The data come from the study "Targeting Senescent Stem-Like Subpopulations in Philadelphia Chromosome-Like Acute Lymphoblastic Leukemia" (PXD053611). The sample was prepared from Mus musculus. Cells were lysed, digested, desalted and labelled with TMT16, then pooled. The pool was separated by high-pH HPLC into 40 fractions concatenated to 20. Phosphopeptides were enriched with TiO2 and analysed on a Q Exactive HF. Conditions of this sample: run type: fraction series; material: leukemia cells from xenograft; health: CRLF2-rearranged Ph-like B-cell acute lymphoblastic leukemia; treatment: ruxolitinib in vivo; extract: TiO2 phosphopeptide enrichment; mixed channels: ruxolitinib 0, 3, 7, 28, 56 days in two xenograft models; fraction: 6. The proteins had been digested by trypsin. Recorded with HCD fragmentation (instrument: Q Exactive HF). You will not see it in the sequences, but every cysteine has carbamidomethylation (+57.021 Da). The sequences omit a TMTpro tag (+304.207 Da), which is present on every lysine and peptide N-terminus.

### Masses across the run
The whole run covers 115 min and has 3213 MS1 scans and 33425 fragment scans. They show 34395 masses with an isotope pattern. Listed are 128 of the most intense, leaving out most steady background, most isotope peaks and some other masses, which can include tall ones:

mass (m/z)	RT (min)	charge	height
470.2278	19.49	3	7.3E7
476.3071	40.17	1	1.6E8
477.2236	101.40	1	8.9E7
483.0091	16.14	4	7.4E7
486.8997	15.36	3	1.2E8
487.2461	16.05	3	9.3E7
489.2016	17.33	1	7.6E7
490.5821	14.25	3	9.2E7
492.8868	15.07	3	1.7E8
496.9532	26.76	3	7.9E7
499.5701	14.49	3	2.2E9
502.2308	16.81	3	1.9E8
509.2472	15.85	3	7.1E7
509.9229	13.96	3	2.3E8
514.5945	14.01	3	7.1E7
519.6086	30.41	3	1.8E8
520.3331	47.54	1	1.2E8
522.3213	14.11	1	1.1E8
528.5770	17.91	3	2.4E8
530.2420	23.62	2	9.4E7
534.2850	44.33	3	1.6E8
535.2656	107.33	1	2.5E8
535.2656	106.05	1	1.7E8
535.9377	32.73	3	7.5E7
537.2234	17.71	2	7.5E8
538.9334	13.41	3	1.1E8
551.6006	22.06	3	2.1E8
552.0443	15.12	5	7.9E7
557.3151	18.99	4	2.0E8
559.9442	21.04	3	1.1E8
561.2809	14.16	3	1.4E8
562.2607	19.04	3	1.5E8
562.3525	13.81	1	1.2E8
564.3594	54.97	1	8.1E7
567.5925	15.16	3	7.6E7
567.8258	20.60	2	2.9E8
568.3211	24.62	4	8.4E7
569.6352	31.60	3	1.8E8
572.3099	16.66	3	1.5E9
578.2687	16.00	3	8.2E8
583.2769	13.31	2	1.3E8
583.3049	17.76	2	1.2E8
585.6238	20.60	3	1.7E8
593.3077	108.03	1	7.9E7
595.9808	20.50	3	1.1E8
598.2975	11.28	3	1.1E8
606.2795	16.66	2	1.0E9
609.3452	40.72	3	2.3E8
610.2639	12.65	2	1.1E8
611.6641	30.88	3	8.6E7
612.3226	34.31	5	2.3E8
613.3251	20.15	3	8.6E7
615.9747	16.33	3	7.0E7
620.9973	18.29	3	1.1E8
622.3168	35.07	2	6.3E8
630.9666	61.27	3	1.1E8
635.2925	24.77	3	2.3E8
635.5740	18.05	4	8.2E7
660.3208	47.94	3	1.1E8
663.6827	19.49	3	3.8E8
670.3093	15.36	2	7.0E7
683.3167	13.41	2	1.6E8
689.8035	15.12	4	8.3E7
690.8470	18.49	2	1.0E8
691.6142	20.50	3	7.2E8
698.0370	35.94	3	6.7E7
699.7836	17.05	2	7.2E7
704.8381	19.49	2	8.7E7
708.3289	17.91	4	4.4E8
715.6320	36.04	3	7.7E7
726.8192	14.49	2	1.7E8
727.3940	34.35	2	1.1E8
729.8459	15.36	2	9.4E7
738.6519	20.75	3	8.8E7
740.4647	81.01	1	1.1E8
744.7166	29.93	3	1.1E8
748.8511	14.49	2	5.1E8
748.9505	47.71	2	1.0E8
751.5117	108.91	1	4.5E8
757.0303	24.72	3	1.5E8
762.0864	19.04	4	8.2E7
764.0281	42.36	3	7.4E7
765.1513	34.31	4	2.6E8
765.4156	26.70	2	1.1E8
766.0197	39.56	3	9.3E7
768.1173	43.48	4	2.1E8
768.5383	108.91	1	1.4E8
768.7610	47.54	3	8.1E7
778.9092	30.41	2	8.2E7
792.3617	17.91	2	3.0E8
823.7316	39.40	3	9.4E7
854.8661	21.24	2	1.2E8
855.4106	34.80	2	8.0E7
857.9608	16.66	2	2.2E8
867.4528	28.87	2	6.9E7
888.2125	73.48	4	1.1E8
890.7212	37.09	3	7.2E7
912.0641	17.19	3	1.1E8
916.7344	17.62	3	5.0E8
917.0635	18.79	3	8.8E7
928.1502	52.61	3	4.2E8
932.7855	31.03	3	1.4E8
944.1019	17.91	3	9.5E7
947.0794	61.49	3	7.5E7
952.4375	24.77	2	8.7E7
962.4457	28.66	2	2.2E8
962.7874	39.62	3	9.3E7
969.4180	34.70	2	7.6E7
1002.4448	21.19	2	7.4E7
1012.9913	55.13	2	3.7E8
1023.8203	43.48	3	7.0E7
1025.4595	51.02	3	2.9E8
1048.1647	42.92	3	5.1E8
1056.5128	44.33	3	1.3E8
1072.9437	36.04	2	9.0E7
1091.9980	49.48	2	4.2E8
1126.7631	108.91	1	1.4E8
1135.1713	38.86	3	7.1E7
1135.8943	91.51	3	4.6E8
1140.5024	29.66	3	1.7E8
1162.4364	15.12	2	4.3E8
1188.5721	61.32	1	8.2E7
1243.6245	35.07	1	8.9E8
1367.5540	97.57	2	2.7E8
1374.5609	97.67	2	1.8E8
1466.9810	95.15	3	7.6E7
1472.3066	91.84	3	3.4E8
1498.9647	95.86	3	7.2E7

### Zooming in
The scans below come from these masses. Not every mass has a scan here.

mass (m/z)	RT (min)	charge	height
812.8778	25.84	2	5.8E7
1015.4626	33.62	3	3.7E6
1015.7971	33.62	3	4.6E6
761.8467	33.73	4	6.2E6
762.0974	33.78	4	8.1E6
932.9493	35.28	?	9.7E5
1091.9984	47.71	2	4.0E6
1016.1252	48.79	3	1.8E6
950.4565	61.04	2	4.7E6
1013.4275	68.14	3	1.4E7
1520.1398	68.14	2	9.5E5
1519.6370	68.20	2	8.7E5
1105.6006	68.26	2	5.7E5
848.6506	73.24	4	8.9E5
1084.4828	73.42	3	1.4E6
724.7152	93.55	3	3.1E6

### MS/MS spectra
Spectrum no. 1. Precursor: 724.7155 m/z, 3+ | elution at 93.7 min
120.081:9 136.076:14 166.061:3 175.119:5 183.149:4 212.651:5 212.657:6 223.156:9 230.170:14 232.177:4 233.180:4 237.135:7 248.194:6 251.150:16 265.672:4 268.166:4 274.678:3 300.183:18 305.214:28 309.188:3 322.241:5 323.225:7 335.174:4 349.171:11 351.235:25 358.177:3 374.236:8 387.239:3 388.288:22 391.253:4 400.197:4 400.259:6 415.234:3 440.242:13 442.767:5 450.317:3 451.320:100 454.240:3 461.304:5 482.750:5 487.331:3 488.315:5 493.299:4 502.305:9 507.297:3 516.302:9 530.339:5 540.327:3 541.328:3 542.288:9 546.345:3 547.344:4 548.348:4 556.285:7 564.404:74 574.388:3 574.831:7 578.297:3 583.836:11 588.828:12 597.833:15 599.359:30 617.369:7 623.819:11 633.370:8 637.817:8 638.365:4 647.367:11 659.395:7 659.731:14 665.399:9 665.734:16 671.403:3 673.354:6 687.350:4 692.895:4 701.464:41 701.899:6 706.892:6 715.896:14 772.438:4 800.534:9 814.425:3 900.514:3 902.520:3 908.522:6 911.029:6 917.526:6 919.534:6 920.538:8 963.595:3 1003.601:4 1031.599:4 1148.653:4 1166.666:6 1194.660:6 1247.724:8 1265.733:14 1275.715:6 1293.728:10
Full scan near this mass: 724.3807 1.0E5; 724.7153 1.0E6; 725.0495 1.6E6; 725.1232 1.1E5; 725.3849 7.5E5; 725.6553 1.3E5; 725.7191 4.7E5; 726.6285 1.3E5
Proposed peptides:
1) S[Phospho]RS[Phospho]PLGFYVHLK | 55%
2) SRS[Phospho]PLGFY[Phospho]VHLK | 35%
3) S[Phospho]RSPLGFY[Phospho]VHLK | 10%
The site of the modification is ambiguous.
Annotated peaks, assuming the first: F immonium 120.081, Y immonium 136.076, b2-H3PO4(2+) 265.672, internal-PLG 268.166, tag ion 305.214, b3-H3PO4(2+) 349.171, y3(2+) 351.235, internal-YVH 400.197, internal-PLGF 415.234, y1 451.320, b5-H3PO4(2+) 454.240, b6-H3PO4(2+) 482.750, b2-H3PO4 530.339, b7-H3PO4(2+) 556.285, y2 564.404, internal-PLGFY 578.297, b8-H3PO4(2+) 637.817, b9-H3PO4(2+) 687.350, y3 701.464, y4 800.534, y5 963.595

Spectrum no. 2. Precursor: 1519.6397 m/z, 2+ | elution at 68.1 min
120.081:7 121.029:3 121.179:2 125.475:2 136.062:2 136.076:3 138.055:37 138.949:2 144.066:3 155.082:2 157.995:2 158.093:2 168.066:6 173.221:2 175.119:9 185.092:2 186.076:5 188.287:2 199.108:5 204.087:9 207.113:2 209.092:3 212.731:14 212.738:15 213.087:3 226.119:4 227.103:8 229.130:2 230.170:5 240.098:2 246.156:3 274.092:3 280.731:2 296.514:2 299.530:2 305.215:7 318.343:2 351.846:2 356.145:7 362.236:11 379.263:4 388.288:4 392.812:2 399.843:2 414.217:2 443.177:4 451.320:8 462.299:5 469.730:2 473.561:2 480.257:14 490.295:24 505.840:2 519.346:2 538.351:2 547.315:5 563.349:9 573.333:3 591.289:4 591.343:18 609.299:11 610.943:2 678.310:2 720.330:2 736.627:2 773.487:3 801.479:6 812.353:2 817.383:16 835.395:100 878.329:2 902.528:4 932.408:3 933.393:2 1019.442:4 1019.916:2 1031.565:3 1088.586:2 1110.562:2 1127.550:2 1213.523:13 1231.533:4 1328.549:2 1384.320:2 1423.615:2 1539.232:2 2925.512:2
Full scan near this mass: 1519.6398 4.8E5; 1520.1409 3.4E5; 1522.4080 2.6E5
Proposed peptides:
1) GQTPLTEGS[Phospho]EDLDGHS[Phospho]DPEESFAR | 99%
Annotated peaks: F immonium 120.081, y1-NH3 158.093, y1 175.119, internal-DP-CO 185.092, internal-TP 199.108, internal-PE-H2O 209.092, internal-DP 213.087, internal-PE 227.103, y2-NH3 229.130, y2 246.156, tag ion 305.215, internal-PEE 356.145, b1 362.236, internal-PEES 443.177, a2 462.299, y4 480.257, b2 490.295, a3 563.349, b3-H2O 573.333, y5-H2O 591.289, b3 591.343, y5 609.299, y6-H2O 720.330, a5 773.487, b5 801.479, y7-H2O 817.383, y7 835.395, b6 902.528, y8-H2O 932.408, y8-NH3 933.393, y9-H3PO4 1019.442, b7 1031.565, b8 1088.586, y11-H3PO4 1213.523, y12-H3PO4 1328.549

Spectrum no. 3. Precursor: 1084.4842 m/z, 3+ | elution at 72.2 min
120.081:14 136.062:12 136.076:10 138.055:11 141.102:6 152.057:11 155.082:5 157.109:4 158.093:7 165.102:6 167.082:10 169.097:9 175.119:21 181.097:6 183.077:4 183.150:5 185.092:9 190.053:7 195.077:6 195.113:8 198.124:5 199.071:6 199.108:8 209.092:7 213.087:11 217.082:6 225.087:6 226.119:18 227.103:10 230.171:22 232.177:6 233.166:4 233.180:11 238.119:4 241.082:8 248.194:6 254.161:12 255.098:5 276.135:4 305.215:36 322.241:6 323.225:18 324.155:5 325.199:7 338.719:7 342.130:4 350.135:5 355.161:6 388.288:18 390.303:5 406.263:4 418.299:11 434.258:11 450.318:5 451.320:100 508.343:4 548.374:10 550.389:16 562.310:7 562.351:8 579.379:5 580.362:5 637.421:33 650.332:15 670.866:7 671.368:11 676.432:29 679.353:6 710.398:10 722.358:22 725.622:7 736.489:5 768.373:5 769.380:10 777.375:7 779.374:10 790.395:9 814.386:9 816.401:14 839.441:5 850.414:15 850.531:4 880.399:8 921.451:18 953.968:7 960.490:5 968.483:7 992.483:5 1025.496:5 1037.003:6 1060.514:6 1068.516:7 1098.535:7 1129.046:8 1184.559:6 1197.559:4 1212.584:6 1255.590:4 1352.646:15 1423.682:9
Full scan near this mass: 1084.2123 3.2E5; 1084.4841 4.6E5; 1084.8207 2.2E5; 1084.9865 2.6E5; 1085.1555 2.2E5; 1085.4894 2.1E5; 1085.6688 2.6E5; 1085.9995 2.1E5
Proposed peptides:
1) ETDEAAFEPDY[Phospho]N[Deamidated]ESDSESNVSVK | 30%
2) ETDEAAFEPDYNESDS[Phospho]ESNVSVK at M+1 | 15%
3) ETDEAAFEPDYNES[Phospho]DSESNVSVK at M+1 | 15%
4) ETDEAAFEPDYNESDSES[Phospho]NVSVK at M+1 | 15%
5) something unlisted | 25%
Annotated peaks, assuming the first: F immonium 120.081, Y immonium 136.076, tag ion 305.215, internal-EPD 342.130, a1 406.263, b1 434.258, y1 451.320, y2 550.389, y3 637.421, b3 650.332, y4 736.489, b4 779.374, b5 850.414, y5 850.531, b6 921.451, b7 1068.516, b8 1197.559

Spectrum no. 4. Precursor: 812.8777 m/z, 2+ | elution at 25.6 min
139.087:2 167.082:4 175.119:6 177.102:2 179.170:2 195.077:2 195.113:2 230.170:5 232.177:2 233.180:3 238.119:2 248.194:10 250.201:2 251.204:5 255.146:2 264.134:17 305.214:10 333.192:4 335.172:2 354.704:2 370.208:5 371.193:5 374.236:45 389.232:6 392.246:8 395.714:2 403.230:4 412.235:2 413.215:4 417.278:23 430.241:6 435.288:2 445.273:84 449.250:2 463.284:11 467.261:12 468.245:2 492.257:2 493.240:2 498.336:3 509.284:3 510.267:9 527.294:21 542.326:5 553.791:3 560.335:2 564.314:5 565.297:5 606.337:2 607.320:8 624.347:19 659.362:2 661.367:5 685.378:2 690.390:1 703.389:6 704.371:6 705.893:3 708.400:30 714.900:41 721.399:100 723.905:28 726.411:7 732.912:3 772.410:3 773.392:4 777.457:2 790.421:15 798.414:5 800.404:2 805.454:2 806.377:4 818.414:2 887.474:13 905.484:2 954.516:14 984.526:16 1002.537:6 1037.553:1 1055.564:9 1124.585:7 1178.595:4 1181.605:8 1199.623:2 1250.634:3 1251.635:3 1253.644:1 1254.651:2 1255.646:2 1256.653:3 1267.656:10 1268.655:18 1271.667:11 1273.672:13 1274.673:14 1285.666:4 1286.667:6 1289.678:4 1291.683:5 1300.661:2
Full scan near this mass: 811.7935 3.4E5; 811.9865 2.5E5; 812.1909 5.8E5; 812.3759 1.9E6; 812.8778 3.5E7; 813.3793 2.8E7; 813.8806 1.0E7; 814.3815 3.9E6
Proposed peptides:
1) S[Phospho]APPS[Phospho]PPPPGTR | 99%
Annotated peaks: y1 175.119, internal-PP 195.113, tag ion 305.214, y3 333.192, y8-H3PO4(2+) 395.714, y4-H2O 412.235, y4-NH3 413.215, y4 430.241, b2-H3PO4 445.273, y5-H2O 509.284, y5-NH3 510.267, y5 527.294, b3-H3PO4 542.326, y6-H2O 606.337, y6-NH3 607.320, y6 624.347, y7-H2O 703.389, y7-NH3 704.371, y7 721.399, y8-H3PO4 790.421, b5-H3PO4 806.377, y9-H3PO4 887.474, y10-H3PO4 984.526, y11-H3PO4 1055.564

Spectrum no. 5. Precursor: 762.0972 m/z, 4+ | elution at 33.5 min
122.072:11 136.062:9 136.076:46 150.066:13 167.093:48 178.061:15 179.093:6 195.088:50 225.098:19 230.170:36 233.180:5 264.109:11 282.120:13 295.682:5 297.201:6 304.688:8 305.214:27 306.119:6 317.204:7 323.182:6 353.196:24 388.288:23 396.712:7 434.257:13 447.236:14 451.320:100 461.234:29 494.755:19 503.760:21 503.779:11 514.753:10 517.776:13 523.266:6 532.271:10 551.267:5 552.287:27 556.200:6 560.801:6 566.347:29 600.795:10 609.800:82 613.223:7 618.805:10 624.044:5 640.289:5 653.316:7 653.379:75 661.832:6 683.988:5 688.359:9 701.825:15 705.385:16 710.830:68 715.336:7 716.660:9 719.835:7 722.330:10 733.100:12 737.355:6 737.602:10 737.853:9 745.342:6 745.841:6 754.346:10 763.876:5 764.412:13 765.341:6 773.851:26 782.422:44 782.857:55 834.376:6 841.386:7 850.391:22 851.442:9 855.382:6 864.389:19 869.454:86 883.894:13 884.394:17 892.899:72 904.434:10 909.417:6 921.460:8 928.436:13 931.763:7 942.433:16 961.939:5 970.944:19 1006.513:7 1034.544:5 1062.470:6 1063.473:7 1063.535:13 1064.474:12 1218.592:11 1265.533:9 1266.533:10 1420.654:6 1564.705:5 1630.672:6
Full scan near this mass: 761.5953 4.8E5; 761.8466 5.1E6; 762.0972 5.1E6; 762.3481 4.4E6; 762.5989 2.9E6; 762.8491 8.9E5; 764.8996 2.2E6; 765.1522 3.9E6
Proposed peptides:
1) ERDSELS[Phospho]DSDSGYGVGHSESDK at M+1 | 95%
Annotated peaks: Y immonium 136.076, internal-GH-CO 167.093, internal-GH 195.088, internal-HS 225.098, internal-GHS-H2O 264.109, internal-GHS 282.120, b2(2+) 295.682, tag ion 305.214, b3(2+) 353.196, b4(2+) 396.712, b1 434.257, y1 451.320, b5(2+) 461.234, y6-H2O(2+) 494.755, y6(2+) 503.760, b6(2+) 517.776, y7-H2O(2+) 523.266, y7(2+) 532.271, b7-H3PO4(2+) 552.287, y2 566.347, b8-H3PO4(2+) 609.800, b9-H3PO4(2+) 653.316, y3 653.379, b3-NH3 688.359, b3 705.385, b10-H3PO4(2+) 710.830, precursor-H3PO4(4+) 737.355, precursor-H3PO4(4+) M+1 737.602, precursor-H3PO4(4+) M+2 737.853, b11-H3PO4(2+) 754.346, y12(2+) 763.876, y4-H2O 764.412, y4 782.422, b12-H3PO4(2+) 782.857, y5-H2O 851.442, b13-H3PO4(2+) 864.389, y5 869.454, b14-H3PO4(2+) 892.899, b5-NH3 904.434, b5 921.460, b15-H3PO4(2+) 942.433, b16-H3PO4(2+) 970.944, y6 1006.513, b6 1034.544, y7 1063.535, b8-H3PO4 1218.592, b10-H3PO4 1420.654, b12-H3PO4 1564.705

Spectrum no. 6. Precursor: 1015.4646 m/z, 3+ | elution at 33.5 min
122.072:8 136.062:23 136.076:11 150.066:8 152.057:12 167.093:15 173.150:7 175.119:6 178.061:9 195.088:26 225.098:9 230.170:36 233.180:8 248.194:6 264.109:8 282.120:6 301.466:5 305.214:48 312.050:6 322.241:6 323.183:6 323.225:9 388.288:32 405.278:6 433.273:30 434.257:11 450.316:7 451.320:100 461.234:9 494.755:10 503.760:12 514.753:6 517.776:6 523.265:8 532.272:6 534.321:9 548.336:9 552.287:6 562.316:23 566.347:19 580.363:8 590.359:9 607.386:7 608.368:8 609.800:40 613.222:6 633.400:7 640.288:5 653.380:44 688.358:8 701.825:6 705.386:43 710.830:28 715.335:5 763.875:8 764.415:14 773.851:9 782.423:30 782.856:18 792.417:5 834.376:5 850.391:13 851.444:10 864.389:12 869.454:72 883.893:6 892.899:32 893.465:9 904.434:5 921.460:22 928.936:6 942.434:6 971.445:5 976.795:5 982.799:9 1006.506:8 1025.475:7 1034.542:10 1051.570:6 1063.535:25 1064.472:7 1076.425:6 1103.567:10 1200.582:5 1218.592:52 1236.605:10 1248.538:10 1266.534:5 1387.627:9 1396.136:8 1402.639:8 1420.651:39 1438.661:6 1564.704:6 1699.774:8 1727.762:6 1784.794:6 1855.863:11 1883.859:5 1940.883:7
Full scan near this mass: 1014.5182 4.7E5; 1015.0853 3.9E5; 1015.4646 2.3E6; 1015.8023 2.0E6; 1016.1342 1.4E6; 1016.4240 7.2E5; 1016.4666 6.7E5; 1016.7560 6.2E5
Proposed peptides:
1) ERDSELS[Phospho]DSDSGYGVGHSESDK | 98%
Annotated peaks: Y immonium 136.076, internal-GH-CO 167.093, internal-GH 195.088, internal-HS 225.098, internal-GHS-H2O 264.109, internal-GHS 282.120, tag ion 305.214, b1 434.257, y1 451.320, b5(2+) 461.234, y6-H2O(2+) 494.755, y6(2+) 503.760, b6(2+) 517.776, y7-H2O(2+) 523.265, y7(2+) 532.272, y2-H2O 548.336, b7-H3PO4(2+) 552.287, y2 566.347, b2 590.359, b8-H3PO4(2+) 609.800, y3 653.380, b3-NH3 688.358, b3 705.386, b10-H3PO4(2+) 710.830, y12(2+) 763.875, y4-H2O 764.415, y4 782.423, b12-H3PO4(2+) 782.856, b4 792.417, y5-H2O 851.444, b13-H3PO4(2+) 864.389, y5 869.454, b14-H3PO4(2+) 892.899, a5 893.465, b5-NH3 904.434, b5 921.460, b15-H3PO4(2+) 942.434, precursor-H3PO4(3+) 982.799, y6 1006.506, b6 1034.542, y7 1063.535, b7-H3PO4 1103.567, b8-H3PO4 1218.592, b21-H3PO4(2+) 1248.538, b10-H3PO4 1420.651, b12-H3PO4 1564.704, b13-H3PO4 1727.762, b14-H3PO4 1784.794, b15-H3PO4 1883.859, b16-H3PO4 1940.883

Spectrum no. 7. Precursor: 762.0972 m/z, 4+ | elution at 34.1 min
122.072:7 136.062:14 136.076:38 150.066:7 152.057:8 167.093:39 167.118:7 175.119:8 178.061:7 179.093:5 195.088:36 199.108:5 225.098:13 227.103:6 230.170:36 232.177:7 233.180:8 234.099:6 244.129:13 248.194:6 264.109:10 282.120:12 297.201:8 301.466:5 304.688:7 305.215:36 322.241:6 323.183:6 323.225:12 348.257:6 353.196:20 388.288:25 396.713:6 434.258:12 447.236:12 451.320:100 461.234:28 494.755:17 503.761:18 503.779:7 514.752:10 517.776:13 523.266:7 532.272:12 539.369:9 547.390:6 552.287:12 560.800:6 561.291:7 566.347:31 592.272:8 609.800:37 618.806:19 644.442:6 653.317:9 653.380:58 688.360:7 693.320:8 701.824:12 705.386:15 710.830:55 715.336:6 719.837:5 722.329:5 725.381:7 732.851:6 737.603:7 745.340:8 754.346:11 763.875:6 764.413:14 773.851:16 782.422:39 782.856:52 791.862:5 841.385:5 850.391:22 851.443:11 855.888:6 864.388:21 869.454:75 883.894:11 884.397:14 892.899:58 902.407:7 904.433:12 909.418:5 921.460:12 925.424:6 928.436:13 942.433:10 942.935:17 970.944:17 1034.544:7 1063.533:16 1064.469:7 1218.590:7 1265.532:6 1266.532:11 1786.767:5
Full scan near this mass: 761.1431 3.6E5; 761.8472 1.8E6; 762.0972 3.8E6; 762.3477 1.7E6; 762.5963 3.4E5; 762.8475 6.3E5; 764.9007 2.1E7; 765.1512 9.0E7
Proposed peptides:
1) ERDSELS[Phospho]DSDSGYGVGHSESDK at M+1 | 65%
2) ERDSELSDS[Phospho]DSGYGVGHSESDK at M+1 | 30%
The site of the modification is ambiguous.
Annotated peaks, assuming the first: Y immonium 136.076, internal-GH-CO 167.093, internal-GH 195.088, internal-HS 225.098, internal-GHS-H2O 264.109, internal-GHS 282.120, tag ion 305.215, b3(2+) 353.196, b4(2+) 396.713, b1 434.258, y1 451.320, b5(2+) 461.234, y6-H2O(2+) 494.755, y6(2+) 503.761, b6(2+) 517.776, y7-H2O(2+) 523.266, y7(2+) 532.272, b7-H3PO4(2+) 552.287, y2 566.347, b7-H2O(2+) 592.272, b8-H3PO4(2+) 609.800, b9-H3PO4(2+) 653.317, y3 653.380, b3-NH3 688.360, b3 705.386, b10-H3PO4(2+) 710.830, b11-H3PO4(2+) 754.346, y12(2+) 763.875, y4-H2O 764.413, y4 782.422, b12-H3PO4(2+) 782.856, y5-H2O 851.443, b13-H3PO4(2+) 864.388, y5 869.454, b14-H3PO4(2+) 892.899, b5-NH3 904.433, b5 921.460, b15-H3PO4(2+) 942.433, b15-H3PO4(2+) M+1 942.935, b16-H3PO4(2+) 970.944, b6 1034.544, y7 1063.533, b8-H3PO4 1218.590

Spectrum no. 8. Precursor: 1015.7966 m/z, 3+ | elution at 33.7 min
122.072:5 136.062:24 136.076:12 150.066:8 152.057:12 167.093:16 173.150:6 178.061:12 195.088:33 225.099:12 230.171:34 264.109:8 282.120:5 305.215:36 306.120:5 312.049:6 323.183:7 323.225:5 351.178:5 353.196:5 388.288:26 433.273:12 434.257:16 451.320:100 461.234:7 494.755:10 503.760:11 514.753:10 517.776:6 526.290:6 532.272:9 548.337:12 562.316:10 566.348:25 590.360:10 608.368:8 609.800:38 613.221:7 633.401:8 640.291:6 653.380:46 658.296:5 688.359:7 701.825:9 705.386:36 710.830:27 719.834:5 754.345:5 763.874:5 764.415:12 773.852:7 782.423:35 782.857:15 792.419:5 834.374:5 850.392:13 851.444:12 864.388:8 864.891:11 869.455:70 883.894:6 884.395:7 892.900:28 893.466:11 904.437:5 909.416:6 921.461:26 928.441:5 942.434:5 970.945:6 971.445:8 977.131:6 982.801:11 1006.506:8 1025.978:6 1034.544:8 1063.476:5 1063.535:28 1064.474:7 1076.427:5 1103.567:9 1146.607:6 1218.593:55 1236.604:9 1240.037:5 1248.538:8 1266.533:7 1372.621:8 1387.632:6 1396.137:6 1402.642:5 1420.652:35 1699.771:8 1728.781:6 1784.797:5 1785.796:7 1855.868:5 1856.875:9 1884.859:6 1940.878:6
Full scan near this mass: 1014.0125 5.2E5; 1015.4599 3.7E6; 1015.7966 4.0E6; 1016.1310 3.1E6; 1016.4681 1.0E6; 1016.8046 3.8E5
Proposed peptides:
1) ERDSELS[Phospho]DSDSGYGVGHSESDK at M+1 | 90%
2) ERDSELSDS[Phospho]DSGYGVGHSESDK at M+1 | 10%
The site of the modification is ambiguous.
Annotated peaks, assuming the first: Y immonium 136.076, internal-GH-CO 167.093, internal-GH 195.088, internal-HS 225.099, internal-GHS-H2O 264.109, internal-GHS 282.120, tag ion 305.215, internal-GVGH 351.178, b3(2+) 353.196, b1 434.257, y1 451.320, b5(2+) 461.234, y6-H2O(2+) 494.755, y6(2+) 503.760, b6(2+) 517.776, y7(2+) 532.272, y2-H2O 548.337, y2 566.348, b2 590.360, b8-H3PO4(2+) 609.800, y3 653.380, b3-NH3 688.359, b3 705.386, b10-H3PO4(2+) 710.830, b11-H3PO4(2+) 754.345, y12(2+) 763.874, y4-H2O 764.415, y4 782.423, b12-H3PO4(2+) 782.857, b4 792.419, y5-H2O 851.444, b13-H3PO4(2+) 864.388, b13-H3PO4(2+) M+1 864.891, y5 869.455, b14-H3PO4(2+) 892.900, a5 893.466, b5-NH3 904.437, b5 921.461, b15-H3PO4(2+) 942.434, b16-H3PO4(2+) 970.945, b16-H3PO4(2+) M+1 971.445, precursor-H3PO4(3+) 982.801, y6 1006.506, b6 1034.544, y7 1063.535, b7-H3PO4 1103.567, b8-H3PO4 1218.593, b21-H3PO4(2+) 1248.538, b10-H3PO4 1420.652, b14-H3PO4 1784.797, b14-H3PO4 M+1 1785.796, b16-H3PO4 1940.878

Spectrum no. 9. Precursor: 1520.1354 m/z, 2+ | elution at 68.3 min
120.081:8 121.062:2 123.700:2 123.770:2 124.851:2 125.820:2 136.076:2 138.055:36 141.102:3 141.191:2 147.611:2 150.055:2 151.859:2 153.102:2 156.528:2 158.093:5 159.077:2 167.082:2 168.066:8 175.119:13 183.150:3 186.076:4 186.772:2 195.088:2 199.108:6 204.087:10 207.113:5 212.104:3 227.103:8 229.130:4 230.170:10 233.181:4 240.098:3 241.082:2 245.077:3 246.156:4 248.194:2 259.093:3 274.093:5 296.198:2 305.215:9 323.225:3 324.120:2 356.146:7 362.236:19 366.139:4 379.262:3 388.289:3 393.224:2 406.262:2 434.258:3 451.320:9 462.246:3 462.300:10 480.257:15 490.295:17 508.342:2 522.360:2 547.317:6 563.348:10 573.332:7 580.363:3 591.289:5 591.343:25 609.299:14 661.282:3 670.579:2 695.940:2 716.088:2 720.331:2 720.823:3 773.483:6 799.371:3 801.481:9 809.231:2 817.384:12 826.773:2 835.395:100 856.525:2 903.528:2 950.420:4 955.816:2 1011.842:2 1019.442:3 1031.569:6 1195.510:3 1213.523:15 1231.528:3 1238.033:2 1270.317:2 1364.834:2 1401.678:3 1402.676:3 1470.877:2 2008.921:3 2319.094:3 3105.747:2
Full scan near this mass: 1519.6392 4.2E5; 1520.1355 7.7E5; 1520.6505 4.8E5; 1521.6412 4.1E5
Proposed peptides:
1) GQTPLTEGS[Phospho]EDLDGHS[Phospho]DPEESFAR at M+1 | 98%
Annotated peaks: F immonium 120.081, y1-NH3 158.093, y1 175.119, internal-GH 195.088, internal-TP 199.108, internal-PE 227.103, y2-NH3 229.130, internal-EE-H2O 241.082, internal-ED 245.077, y2 246.156, internal-EE 259.093, tag ion 305.215, internal-PEE 356.146, b1 362.236, y3 393.224, y4-H2O 462.246, a2 462.300, y4 480.257, b2 490.295, a3 563.348, b3-H2O 573.332, y5-H2O 591.289, b3 591.343, y5 609.299, internal-PEESFA 661.282, y6-H2O 720.331, a5 773.483, b5 801.481, y7-H2O 817.384, y7 835.395, y8 950.420, y9-H3PO4 1019.442, b7 1031.569, y11-H3PO4 1213.523, b11-H3PO4 1401.678, b11-H3PO4 M+1 1402.676

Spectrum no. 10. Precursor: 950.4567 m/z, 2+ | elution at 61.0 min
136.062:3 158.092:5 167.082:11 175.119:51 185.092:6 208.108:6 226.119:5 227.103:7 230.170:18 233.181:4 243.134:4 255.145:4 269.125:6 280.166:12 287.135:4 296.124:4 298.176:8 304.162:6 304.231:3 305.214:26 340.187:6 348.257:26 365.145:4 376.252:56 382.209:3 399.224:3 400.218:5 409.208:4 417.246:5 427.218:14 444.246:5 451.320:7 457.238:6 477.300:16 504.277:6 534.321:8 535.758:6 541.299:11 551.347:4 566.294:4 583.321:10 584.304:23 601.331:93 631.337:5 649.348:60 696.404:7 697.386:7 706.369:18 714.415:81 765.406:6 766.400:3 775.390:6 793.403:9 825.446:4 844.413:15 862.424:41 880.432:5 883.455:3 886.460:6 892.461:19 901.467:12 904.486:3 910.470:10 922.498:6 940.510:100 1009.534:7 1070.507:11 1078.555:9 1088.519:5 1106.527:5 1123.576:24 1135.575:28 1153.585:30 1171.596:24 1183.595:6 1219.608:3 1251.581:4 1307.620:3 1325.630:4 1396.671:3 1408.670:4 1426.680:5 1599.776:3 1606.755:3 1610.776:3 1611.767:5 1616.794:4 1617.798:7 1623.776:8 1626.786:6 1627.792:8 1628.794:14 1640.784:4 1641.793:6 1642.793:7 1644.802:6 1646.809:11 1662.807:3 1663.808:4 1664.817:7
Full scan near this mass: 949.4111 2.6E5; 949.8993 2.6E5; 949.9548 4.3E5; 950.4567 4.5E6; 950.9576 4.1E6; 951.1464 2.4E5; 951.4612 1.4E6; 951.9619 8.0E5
Proposed peptides:
1) ATGDGSS[Phospho]PELPSLER | 99%
Annotated peaks: y1-NH3 158.092, internal-PS-H2O 167.082, y1 175.119, internal-PS 185.092, internal-PE 227.103, internal-EL 243.134, internal-LPS-H2O 280.166, y2-NH3 287.135, internal-LPS 298.176, y2 304.162, tag ion 305.214, internal-PEL 340.187, a1 348.257, b1 376.252, y3-NH3 400.218, y3 417.246, internal-ELPS 427.218, b2 477.300, y4 504.277, b3 534.321, y5-H2O 583.321, y5-NH3 584.304, y5 601.331, b4-H2O 631.337, b4 649.348, y6-H2O 696.404, y6-NH3 697.386, b5 706.369, y6 714.415, a6 765.406, b6-H2O 775.390, b6 793.403, y7-H2O 825.446, b7-H3PO4 862.424, precursor-H3PO4(2+) 901.467, y8-H2O 922.498, y8 940.510, y9-H3PO4 1009.534, b9-H3PO4 1088.519, y11-H3PO4 1153.585, y13-H3PO4 1325.630, y14-H3PO4 1426.680

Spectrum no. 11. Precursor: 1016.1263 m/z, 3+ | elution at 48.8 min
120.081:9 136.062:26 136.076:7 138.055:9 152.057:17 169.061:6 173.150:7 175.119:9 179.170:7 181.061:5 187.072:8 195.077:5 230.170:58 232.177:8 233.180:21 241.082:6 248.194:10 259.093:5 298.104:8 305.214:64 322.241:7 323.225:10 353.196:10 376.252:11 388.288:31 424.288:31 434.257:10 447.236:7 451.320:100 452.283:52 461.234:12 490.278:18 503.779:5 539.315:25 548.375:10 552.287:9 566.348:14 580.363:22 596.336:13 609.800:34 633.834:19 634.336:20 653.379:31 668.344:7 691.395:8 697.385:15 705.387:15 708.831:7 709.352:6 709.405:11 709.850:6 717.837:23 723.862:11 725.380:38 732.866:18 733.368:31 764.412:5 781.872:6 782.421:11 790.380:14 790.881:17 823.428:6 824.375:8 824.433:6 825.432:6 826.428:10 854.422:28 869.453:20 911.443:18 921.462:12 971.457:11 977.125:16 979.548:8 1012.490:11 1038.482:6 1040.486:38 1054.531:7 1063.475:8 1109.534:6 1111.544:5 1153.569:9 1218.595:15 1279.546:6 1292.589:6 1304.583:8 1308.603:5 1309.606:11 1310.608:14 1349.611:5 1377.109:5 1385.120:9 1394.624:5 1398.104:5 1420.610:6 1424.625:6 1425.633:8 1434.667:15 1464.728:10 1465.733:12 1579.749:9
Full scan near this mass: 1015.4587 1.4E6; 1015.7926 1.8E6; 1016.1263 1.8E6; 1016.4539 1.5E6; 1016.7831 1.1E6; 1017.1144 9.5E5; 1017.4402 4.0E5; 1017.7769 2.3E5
Proposed peptides:
1) ERDSELS[Phospho]DSDSGYGVGHSESDK at M+2 | 90%
Annotated peaks: Y immonium 136.076, tag ion 305.214, b3(2+) 353.196, b1 434.257, y1 451.320, b5(2+) 461.234, b7-H3PO4(2+) 552.287, y2 566.348, b8-H3PO4(2+) 609.800, y3 653.379, b3 705.387, y4-H2O 764.412, y4 782.421, y5 869.453, b5 921.462, b8-H3PO4 1218.595

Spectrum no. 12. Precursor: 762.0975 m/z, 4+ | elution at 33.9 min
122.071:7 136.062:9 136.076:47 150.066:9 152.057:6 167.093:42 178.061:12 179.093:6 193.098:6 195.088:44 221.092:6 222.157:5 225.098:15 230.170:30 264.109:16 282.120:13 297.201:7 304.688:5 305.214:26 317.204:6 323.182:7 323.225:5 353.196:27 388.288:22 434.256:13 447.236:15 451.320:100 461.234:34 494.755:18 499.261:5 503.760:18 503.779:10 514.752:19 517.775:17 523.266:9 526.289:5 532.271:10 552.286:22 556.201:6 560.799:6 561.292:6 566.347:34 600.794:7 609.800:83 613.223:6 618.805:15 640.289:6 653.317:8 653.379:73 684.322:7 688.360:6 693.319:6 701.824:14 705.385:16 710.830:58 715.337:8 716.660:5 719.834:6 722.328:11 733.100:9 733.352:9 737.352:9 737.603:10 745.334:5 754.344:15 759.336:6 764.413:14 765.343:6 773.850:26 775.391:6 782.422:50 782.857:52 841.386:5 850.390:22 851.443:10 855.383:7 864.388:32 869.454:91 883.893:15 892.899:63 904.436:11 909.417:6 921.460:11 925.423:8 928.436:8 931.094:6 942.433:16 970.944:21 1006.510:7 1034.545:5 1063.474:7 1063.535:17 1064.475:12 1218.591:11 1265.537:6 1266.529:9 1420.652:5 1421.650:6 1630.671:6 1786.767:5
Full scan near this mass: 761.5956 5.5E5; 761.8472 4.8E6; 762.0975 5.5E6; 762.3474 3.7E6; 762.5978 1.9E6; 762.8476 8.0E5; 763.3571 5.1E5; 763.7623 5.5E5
Proposed peptides:
1) ERDSELS[Phospho]DSDSGYGVGHSESDK at M+1 | 65%
2) ERDSELSDS[Phospho]DSGYGVGHSESDK at M+1 | 25%
The site of the modification is ambiguous.
Annotated peaks, assuming the first: Y immonium 136.076, internal-GH-CO 167.093, internal-GY-CO 193.098, internal-GH 195.088, internal-GY 221.092, internal-HS 225.098, internal-GHS-H2O 264.109, internal-GHS 282.120, tag ion 305.214, b3(2+) 353.196, b1 434.256, y1 451.320, b5(2+) 461.234, y6-H2O(2+) 494.755, y6(2+) 503.760, b6(2+) 517.775, y7-H2O(2+) 523.266, y7(2+) 532.271, b7-H3PO4(2+) 552.286, y2 566.347, b8-H3PO4(2+) 609.800, b9-H3PO4(2+) 653.317, y3 653.379, b3-NH3 688.360, b3 705.385, b10-H3PO4(2+) 710.830, precursor-H3PO4(4+) 737.352, precursor-H3PO4(4+) M+1 737.603, b11-H3PO4(2+) 754.344, y4-H2O 764.413, b4-NH3 775.391, y4 782.422, b12-H3PO4(2+) 782.857, y5-H2O 851.443, b13-H3PO4(2+) 864.388, y5 869.454, b14-H3PO4(2+) 892.899, b5-NH3 904.436, b5 921.460, b15-H3PO4(2+) 942.433, b16-H3PO4(2+) 970.944, y6 1006.510, b6 1034.545, y7 1063.535, b8-H3PO4 1218.591, b10-H3PO4 1420.652, b10-H3PO4 M+1 1421.650

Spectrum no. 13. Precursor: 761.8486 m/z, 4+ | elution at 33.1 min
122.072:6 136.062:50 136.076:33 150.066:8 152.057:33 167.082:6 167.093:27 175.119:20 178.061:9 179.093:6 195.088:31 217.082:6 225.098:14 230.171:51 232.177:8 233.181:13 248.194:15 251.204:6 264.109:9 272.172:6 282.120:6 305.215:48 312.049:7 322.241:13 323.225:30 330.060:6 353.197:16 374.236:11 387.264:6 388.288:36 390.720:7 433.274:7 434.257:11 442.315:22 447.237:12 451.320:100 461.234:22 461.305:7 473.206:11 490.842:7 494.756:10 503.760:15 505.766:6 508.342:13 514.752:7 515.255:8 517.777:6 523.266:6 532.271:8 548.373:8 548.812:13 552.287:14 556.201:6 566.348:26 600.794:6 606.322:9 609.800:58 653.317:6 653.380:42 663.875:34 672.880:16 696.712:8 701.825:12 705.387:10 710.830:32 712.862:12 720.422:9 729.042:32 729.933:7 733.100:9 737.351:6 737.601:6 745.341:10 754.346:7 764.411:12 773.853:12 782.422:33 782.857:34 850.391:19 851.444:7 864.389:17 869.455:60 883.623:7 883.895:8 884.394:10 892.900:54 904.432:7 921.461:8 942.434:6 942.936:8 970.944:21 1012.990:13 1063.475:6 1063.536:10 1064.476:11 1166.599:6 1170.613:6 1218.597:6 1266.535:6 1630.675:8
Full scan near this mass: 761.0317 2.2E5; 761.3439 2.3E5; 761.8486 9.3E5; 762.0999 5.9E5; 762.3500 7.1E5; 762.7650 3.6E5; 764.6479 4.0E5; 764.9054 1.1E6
The same neutral mass as scan 6, at another charge and at about the same time. The peaks in common include that scan's y1, y2, y3, y4, y5, y6(2+), y7 and y7(2+).
Proposed peptides:
1) ERDSELS[Phospho]DSDSGYGVGHSESDK | 99%
Annotated peaks: Y immonium 136.076, internal-GH-CO 167.093, internal-GH 195.088, internal-SE 217.082, internal-HS 225.098, internal-GHS-H2O 264.109, internal-GHS 282.120, tag ion 305.215, b3(2+) 353.197, b1 434.257, y1 451.320, b5(2+) 461.234, y6-H2O(2+) 494.756, y6(2+) 503.760, b6(2+) 517.777, y7-H2O(2+) 523.266, y7(2+) 532.271, b7-H3PO4(2+) 552.287, y2 566.348, b8-H3PO4(2+) 609.800, b9-H3PO4(2+) 653.317, y3 653.380, b3 705.387, b10-H3PO4(2+) 710.830, precursor-H3PO4(4+) 737.351, precursor-H3PO4(4+) M+1 737.601, b11-H3PO4(2+) 754.346, y4-H2O 764.411, y4 782.422, b12-H3PO4(2+) 782.857, y5-H2O 851.444, b13-H3PO4(2+) 864.389, y5 869.455, b14-H3PO4(2+) 892.900, b5-NH3 904.432, b5 921.461, b15-H3PO4(2+) 942.434, b15-H3PO4(2+) M+1 942.936, b16-H3PO4(2+) 970.944, y7 1063.536, b8-H3PO4 1218.597

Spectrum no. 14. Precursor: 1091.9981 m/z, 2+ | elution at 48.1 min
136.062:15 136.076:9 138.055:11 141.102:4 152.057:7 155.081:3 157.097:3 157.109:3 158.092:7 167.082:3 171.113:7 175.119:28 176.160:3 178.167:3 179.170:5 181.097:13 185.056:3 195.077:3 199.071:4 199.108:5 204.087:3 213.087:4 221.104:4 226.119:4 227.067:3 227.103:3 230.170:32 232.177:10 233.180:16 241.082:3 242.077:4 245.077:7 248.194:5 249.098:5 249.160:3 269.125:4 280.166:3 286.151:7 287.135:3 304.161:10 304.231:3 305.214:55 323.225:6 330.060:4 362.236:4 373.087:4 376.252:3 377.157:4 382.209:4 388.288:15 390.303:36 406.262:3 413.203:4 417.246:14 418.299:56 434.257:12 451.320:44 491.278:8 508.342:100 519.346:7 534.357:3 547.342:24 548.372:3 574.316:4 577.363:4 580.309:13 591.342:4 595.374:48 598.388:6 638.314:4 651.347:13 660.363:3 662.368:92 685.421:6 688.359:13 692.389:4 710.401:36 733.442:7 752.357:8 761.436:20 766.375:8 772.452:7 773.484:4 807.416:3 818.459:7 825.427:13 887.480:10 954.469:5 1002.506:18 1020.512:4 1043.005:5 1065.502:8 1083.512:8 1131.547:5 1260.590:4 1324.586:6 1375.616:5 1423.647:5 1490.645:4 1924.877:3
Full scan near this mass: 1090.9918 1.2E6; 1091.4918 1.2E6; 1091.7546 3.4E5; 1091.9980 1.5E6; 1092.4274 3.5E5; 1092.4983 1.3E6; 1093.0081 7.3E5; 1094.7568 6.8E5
Proposed peptides:
1) IEDVGS[Phospho]DEEDDSGK | 99%
Annotated peaks: internal-VG 157.097, internal-ED-H2O 227.067, internal-ED 245.077, tag ion 305.214, a1 390.303, b1 418.299, y1 451.320, y2 508.342, a2 519.346, b2 547.342, y3-H2O 577.363, y3 595.374, b3 662.368, y4-H2O 692.389, y4 710.401, a4 733.442, b4 761.436, y5-H2O 807.416, b5 818.459, y5 825.427, b6-H3PO4 887.480, y6 954.469, b7-H3PO4 1002.506, precursor-H3PO4(2+) 1043.005, y7-H2O 1065.502, y7 1083.512, b8-H3PO4 1131.547, b9-H3PO4 1260.590, y10-H3PO4 1324.586, b10-H3PO4 1375.616, y11-H3PO4 1423.647, b11-H3PO4 1490.645

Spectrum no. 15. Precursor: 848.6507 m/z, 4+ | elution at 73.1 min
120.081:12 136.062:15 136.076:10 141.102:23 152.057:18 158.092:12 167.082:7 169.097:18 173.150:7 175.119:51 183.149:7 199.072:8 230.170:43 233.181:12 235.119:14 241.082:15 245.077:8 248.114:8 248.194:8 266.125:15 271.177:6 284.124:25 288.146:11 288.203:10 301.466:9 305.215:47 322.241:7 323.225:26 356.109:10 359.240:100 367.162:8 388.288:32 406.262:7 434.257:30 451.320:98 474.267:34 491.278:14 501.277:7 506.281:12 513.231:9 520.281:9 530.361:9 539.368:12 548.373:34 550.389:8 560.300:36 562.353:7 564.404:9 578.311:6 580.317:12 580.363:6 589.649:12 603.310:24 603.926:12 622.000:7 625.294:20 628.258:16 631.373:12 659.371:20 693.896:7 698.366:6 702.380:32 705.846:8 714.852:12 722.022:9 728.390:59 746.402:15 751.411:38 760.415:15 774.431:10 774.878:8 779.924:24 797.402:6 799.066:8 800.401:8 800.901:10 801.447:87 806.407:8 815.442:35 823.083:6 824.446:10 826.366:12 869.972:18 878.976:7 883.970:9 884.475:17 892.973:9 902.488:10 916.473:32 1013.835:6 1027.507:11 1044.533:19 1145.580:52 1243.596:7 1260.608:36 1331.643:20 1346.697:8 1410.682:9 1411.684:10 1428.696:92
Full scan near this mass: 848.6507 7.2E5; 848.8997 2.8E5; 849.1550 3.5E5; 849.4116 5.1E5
Proposed peptides:
1) EGS[Phospho]VS[Phospho]PKEDGAHPADTQDVVEDALR at M+1 | 99%
Annotated peaks: internal-PA-CO 141.102, y1-NH3 158.092, internal-PA 169.097, y1 175.119, internal-HP 235.119, internal-ED 245.077, internal-GAH 266.125, y2-NH3 271.177, internal-PAD 284.124, y2 288.203, tag ion 305.215, y3 359.240, a1 406.262, b1 434.257, y4 474.267, b2 491.278, internal-PADTQ 513.231, internal-PK 530.361, b3-H3PO4 560.300, internal-KE 562.353, y5 603.310, internal-PADTQD 628.258, b4-H3PO4 659.371, y6 702.380, y13-H2O(2+) 705.846, y13(2+) 714.852, internal-PKED 774.431, b9-H3PO4(2+) 800.401, b9-H3PO4(2+) M+1 800.901, y7 801.447, y20(3+) 823.083, b5-H3PO4 826.366, internal-PKEDGA 902.488, y8 916.473, y9-NH3 1027.507, y9 1044.533, y10 1145.580, y11 1260.608, y12 1331.643, y13-H2O 1410.682, y13-H2O M+1 1411.684, y13 1428.696

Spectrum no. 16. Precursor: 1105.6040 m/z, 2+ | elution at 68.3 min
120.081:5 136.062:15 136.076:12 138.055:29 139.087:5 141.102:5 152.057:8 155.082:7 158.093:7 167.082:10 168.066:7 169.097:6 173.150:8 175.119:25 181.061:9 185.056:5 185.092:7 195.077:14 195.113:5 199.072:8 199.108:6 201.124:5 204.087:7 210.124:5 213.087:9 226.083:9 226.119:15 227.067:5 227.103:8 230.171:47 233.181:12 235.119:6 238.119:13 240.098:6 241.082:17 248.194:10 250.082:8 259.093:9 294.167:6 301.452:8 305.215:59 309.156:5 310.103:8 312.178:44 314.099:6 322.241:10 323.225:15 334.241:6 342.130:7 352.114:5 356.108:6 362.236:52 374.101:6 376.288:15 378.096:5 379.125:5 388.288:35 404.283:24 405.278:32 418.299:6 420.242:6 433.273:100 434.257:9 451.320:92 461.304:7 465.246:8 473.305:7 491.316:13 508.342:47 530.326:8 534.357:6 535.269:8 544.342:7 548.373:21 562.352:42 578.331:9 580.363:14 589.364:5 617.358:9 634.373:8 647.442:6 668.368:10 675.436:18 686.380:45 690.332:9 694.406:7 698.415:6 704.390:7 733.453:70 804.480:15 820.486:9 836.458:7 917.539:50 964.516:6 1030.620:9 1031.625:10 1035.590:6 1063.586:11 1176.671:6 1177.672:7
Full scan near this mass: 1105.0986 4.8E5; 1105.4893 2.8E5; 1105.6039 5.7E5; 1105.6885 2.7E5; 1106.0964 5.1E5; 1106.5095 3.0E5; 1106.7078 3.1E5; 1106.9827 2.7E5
Proposed peptides:
1) GAPSS[Phospho]PAAGVLPSPQGK at M+1 | 95%
Annotated peaks: tag ion 305.215, a1 334.241, b1 362.236, a2 405.278, b2 433.273, y1 451.320, y2-NH3 491.316, y2 508.342, b3 530.326, a4 589.364, b4 617.358, b5-H3PO4 686.380, y4 733.453, y5 820.486, y6 917.539, y7 1030.620, y7 M+1 1031.625

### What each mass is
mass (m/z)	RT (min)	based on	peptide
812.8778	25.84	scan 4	S[Phospho]APPS[Phospho]PPPPGTR
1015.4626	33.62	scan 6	ERDSELS[Phospho]DSDSGYGVGHSESDK
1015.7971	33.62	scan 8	ERDSELS[Phospho]DSDSGYGVGHSESDK at M+1 (site uncertain)
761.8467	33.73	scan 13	ERDSELS[Phospho]DSDSGYGVGHSESDK
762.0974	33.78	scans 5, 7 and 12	ERDSELS[Phospho]DSDSGYGVGHSESDK at M+1
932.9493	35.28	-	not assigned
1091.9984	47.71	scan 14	IEDVGS[Phospho]DEEDDSGK
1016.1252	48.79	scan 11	ERDSELS[Phospho]DSDSGYGVGHSESDK at M+2
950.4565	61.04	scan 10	ATGDGSS[Phospho]PELPSLER
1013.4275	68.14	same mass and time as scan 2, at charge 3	GQTPLTEGS[Phospho]EDLDGHS[Phospho]DPEESFAR
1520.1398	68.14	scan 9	GQTPLTEGS[Phospho]EDLDGHS[Phospho]DPEESFAR at M+1
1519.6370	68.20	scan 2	GQTPLTEGS[Phospho]EDLDGHS[Phospho]DPEESFAR
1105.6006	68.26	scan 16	GAPSS[Phospho]PAAGVLPSPQGK at M+1
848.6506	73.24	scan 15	EGS[Phospho]VS[Phospho]PKEDGAHPADTQDVVEDALR at M+1
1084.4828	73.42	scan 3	ETDEAAFEPDY[Phospho]N[Deamidated]ESDSESNVSVK (only a guess)
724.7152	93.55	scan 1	S[Phospho]RS[Phospho]PLGFYVHLK (site uncertain)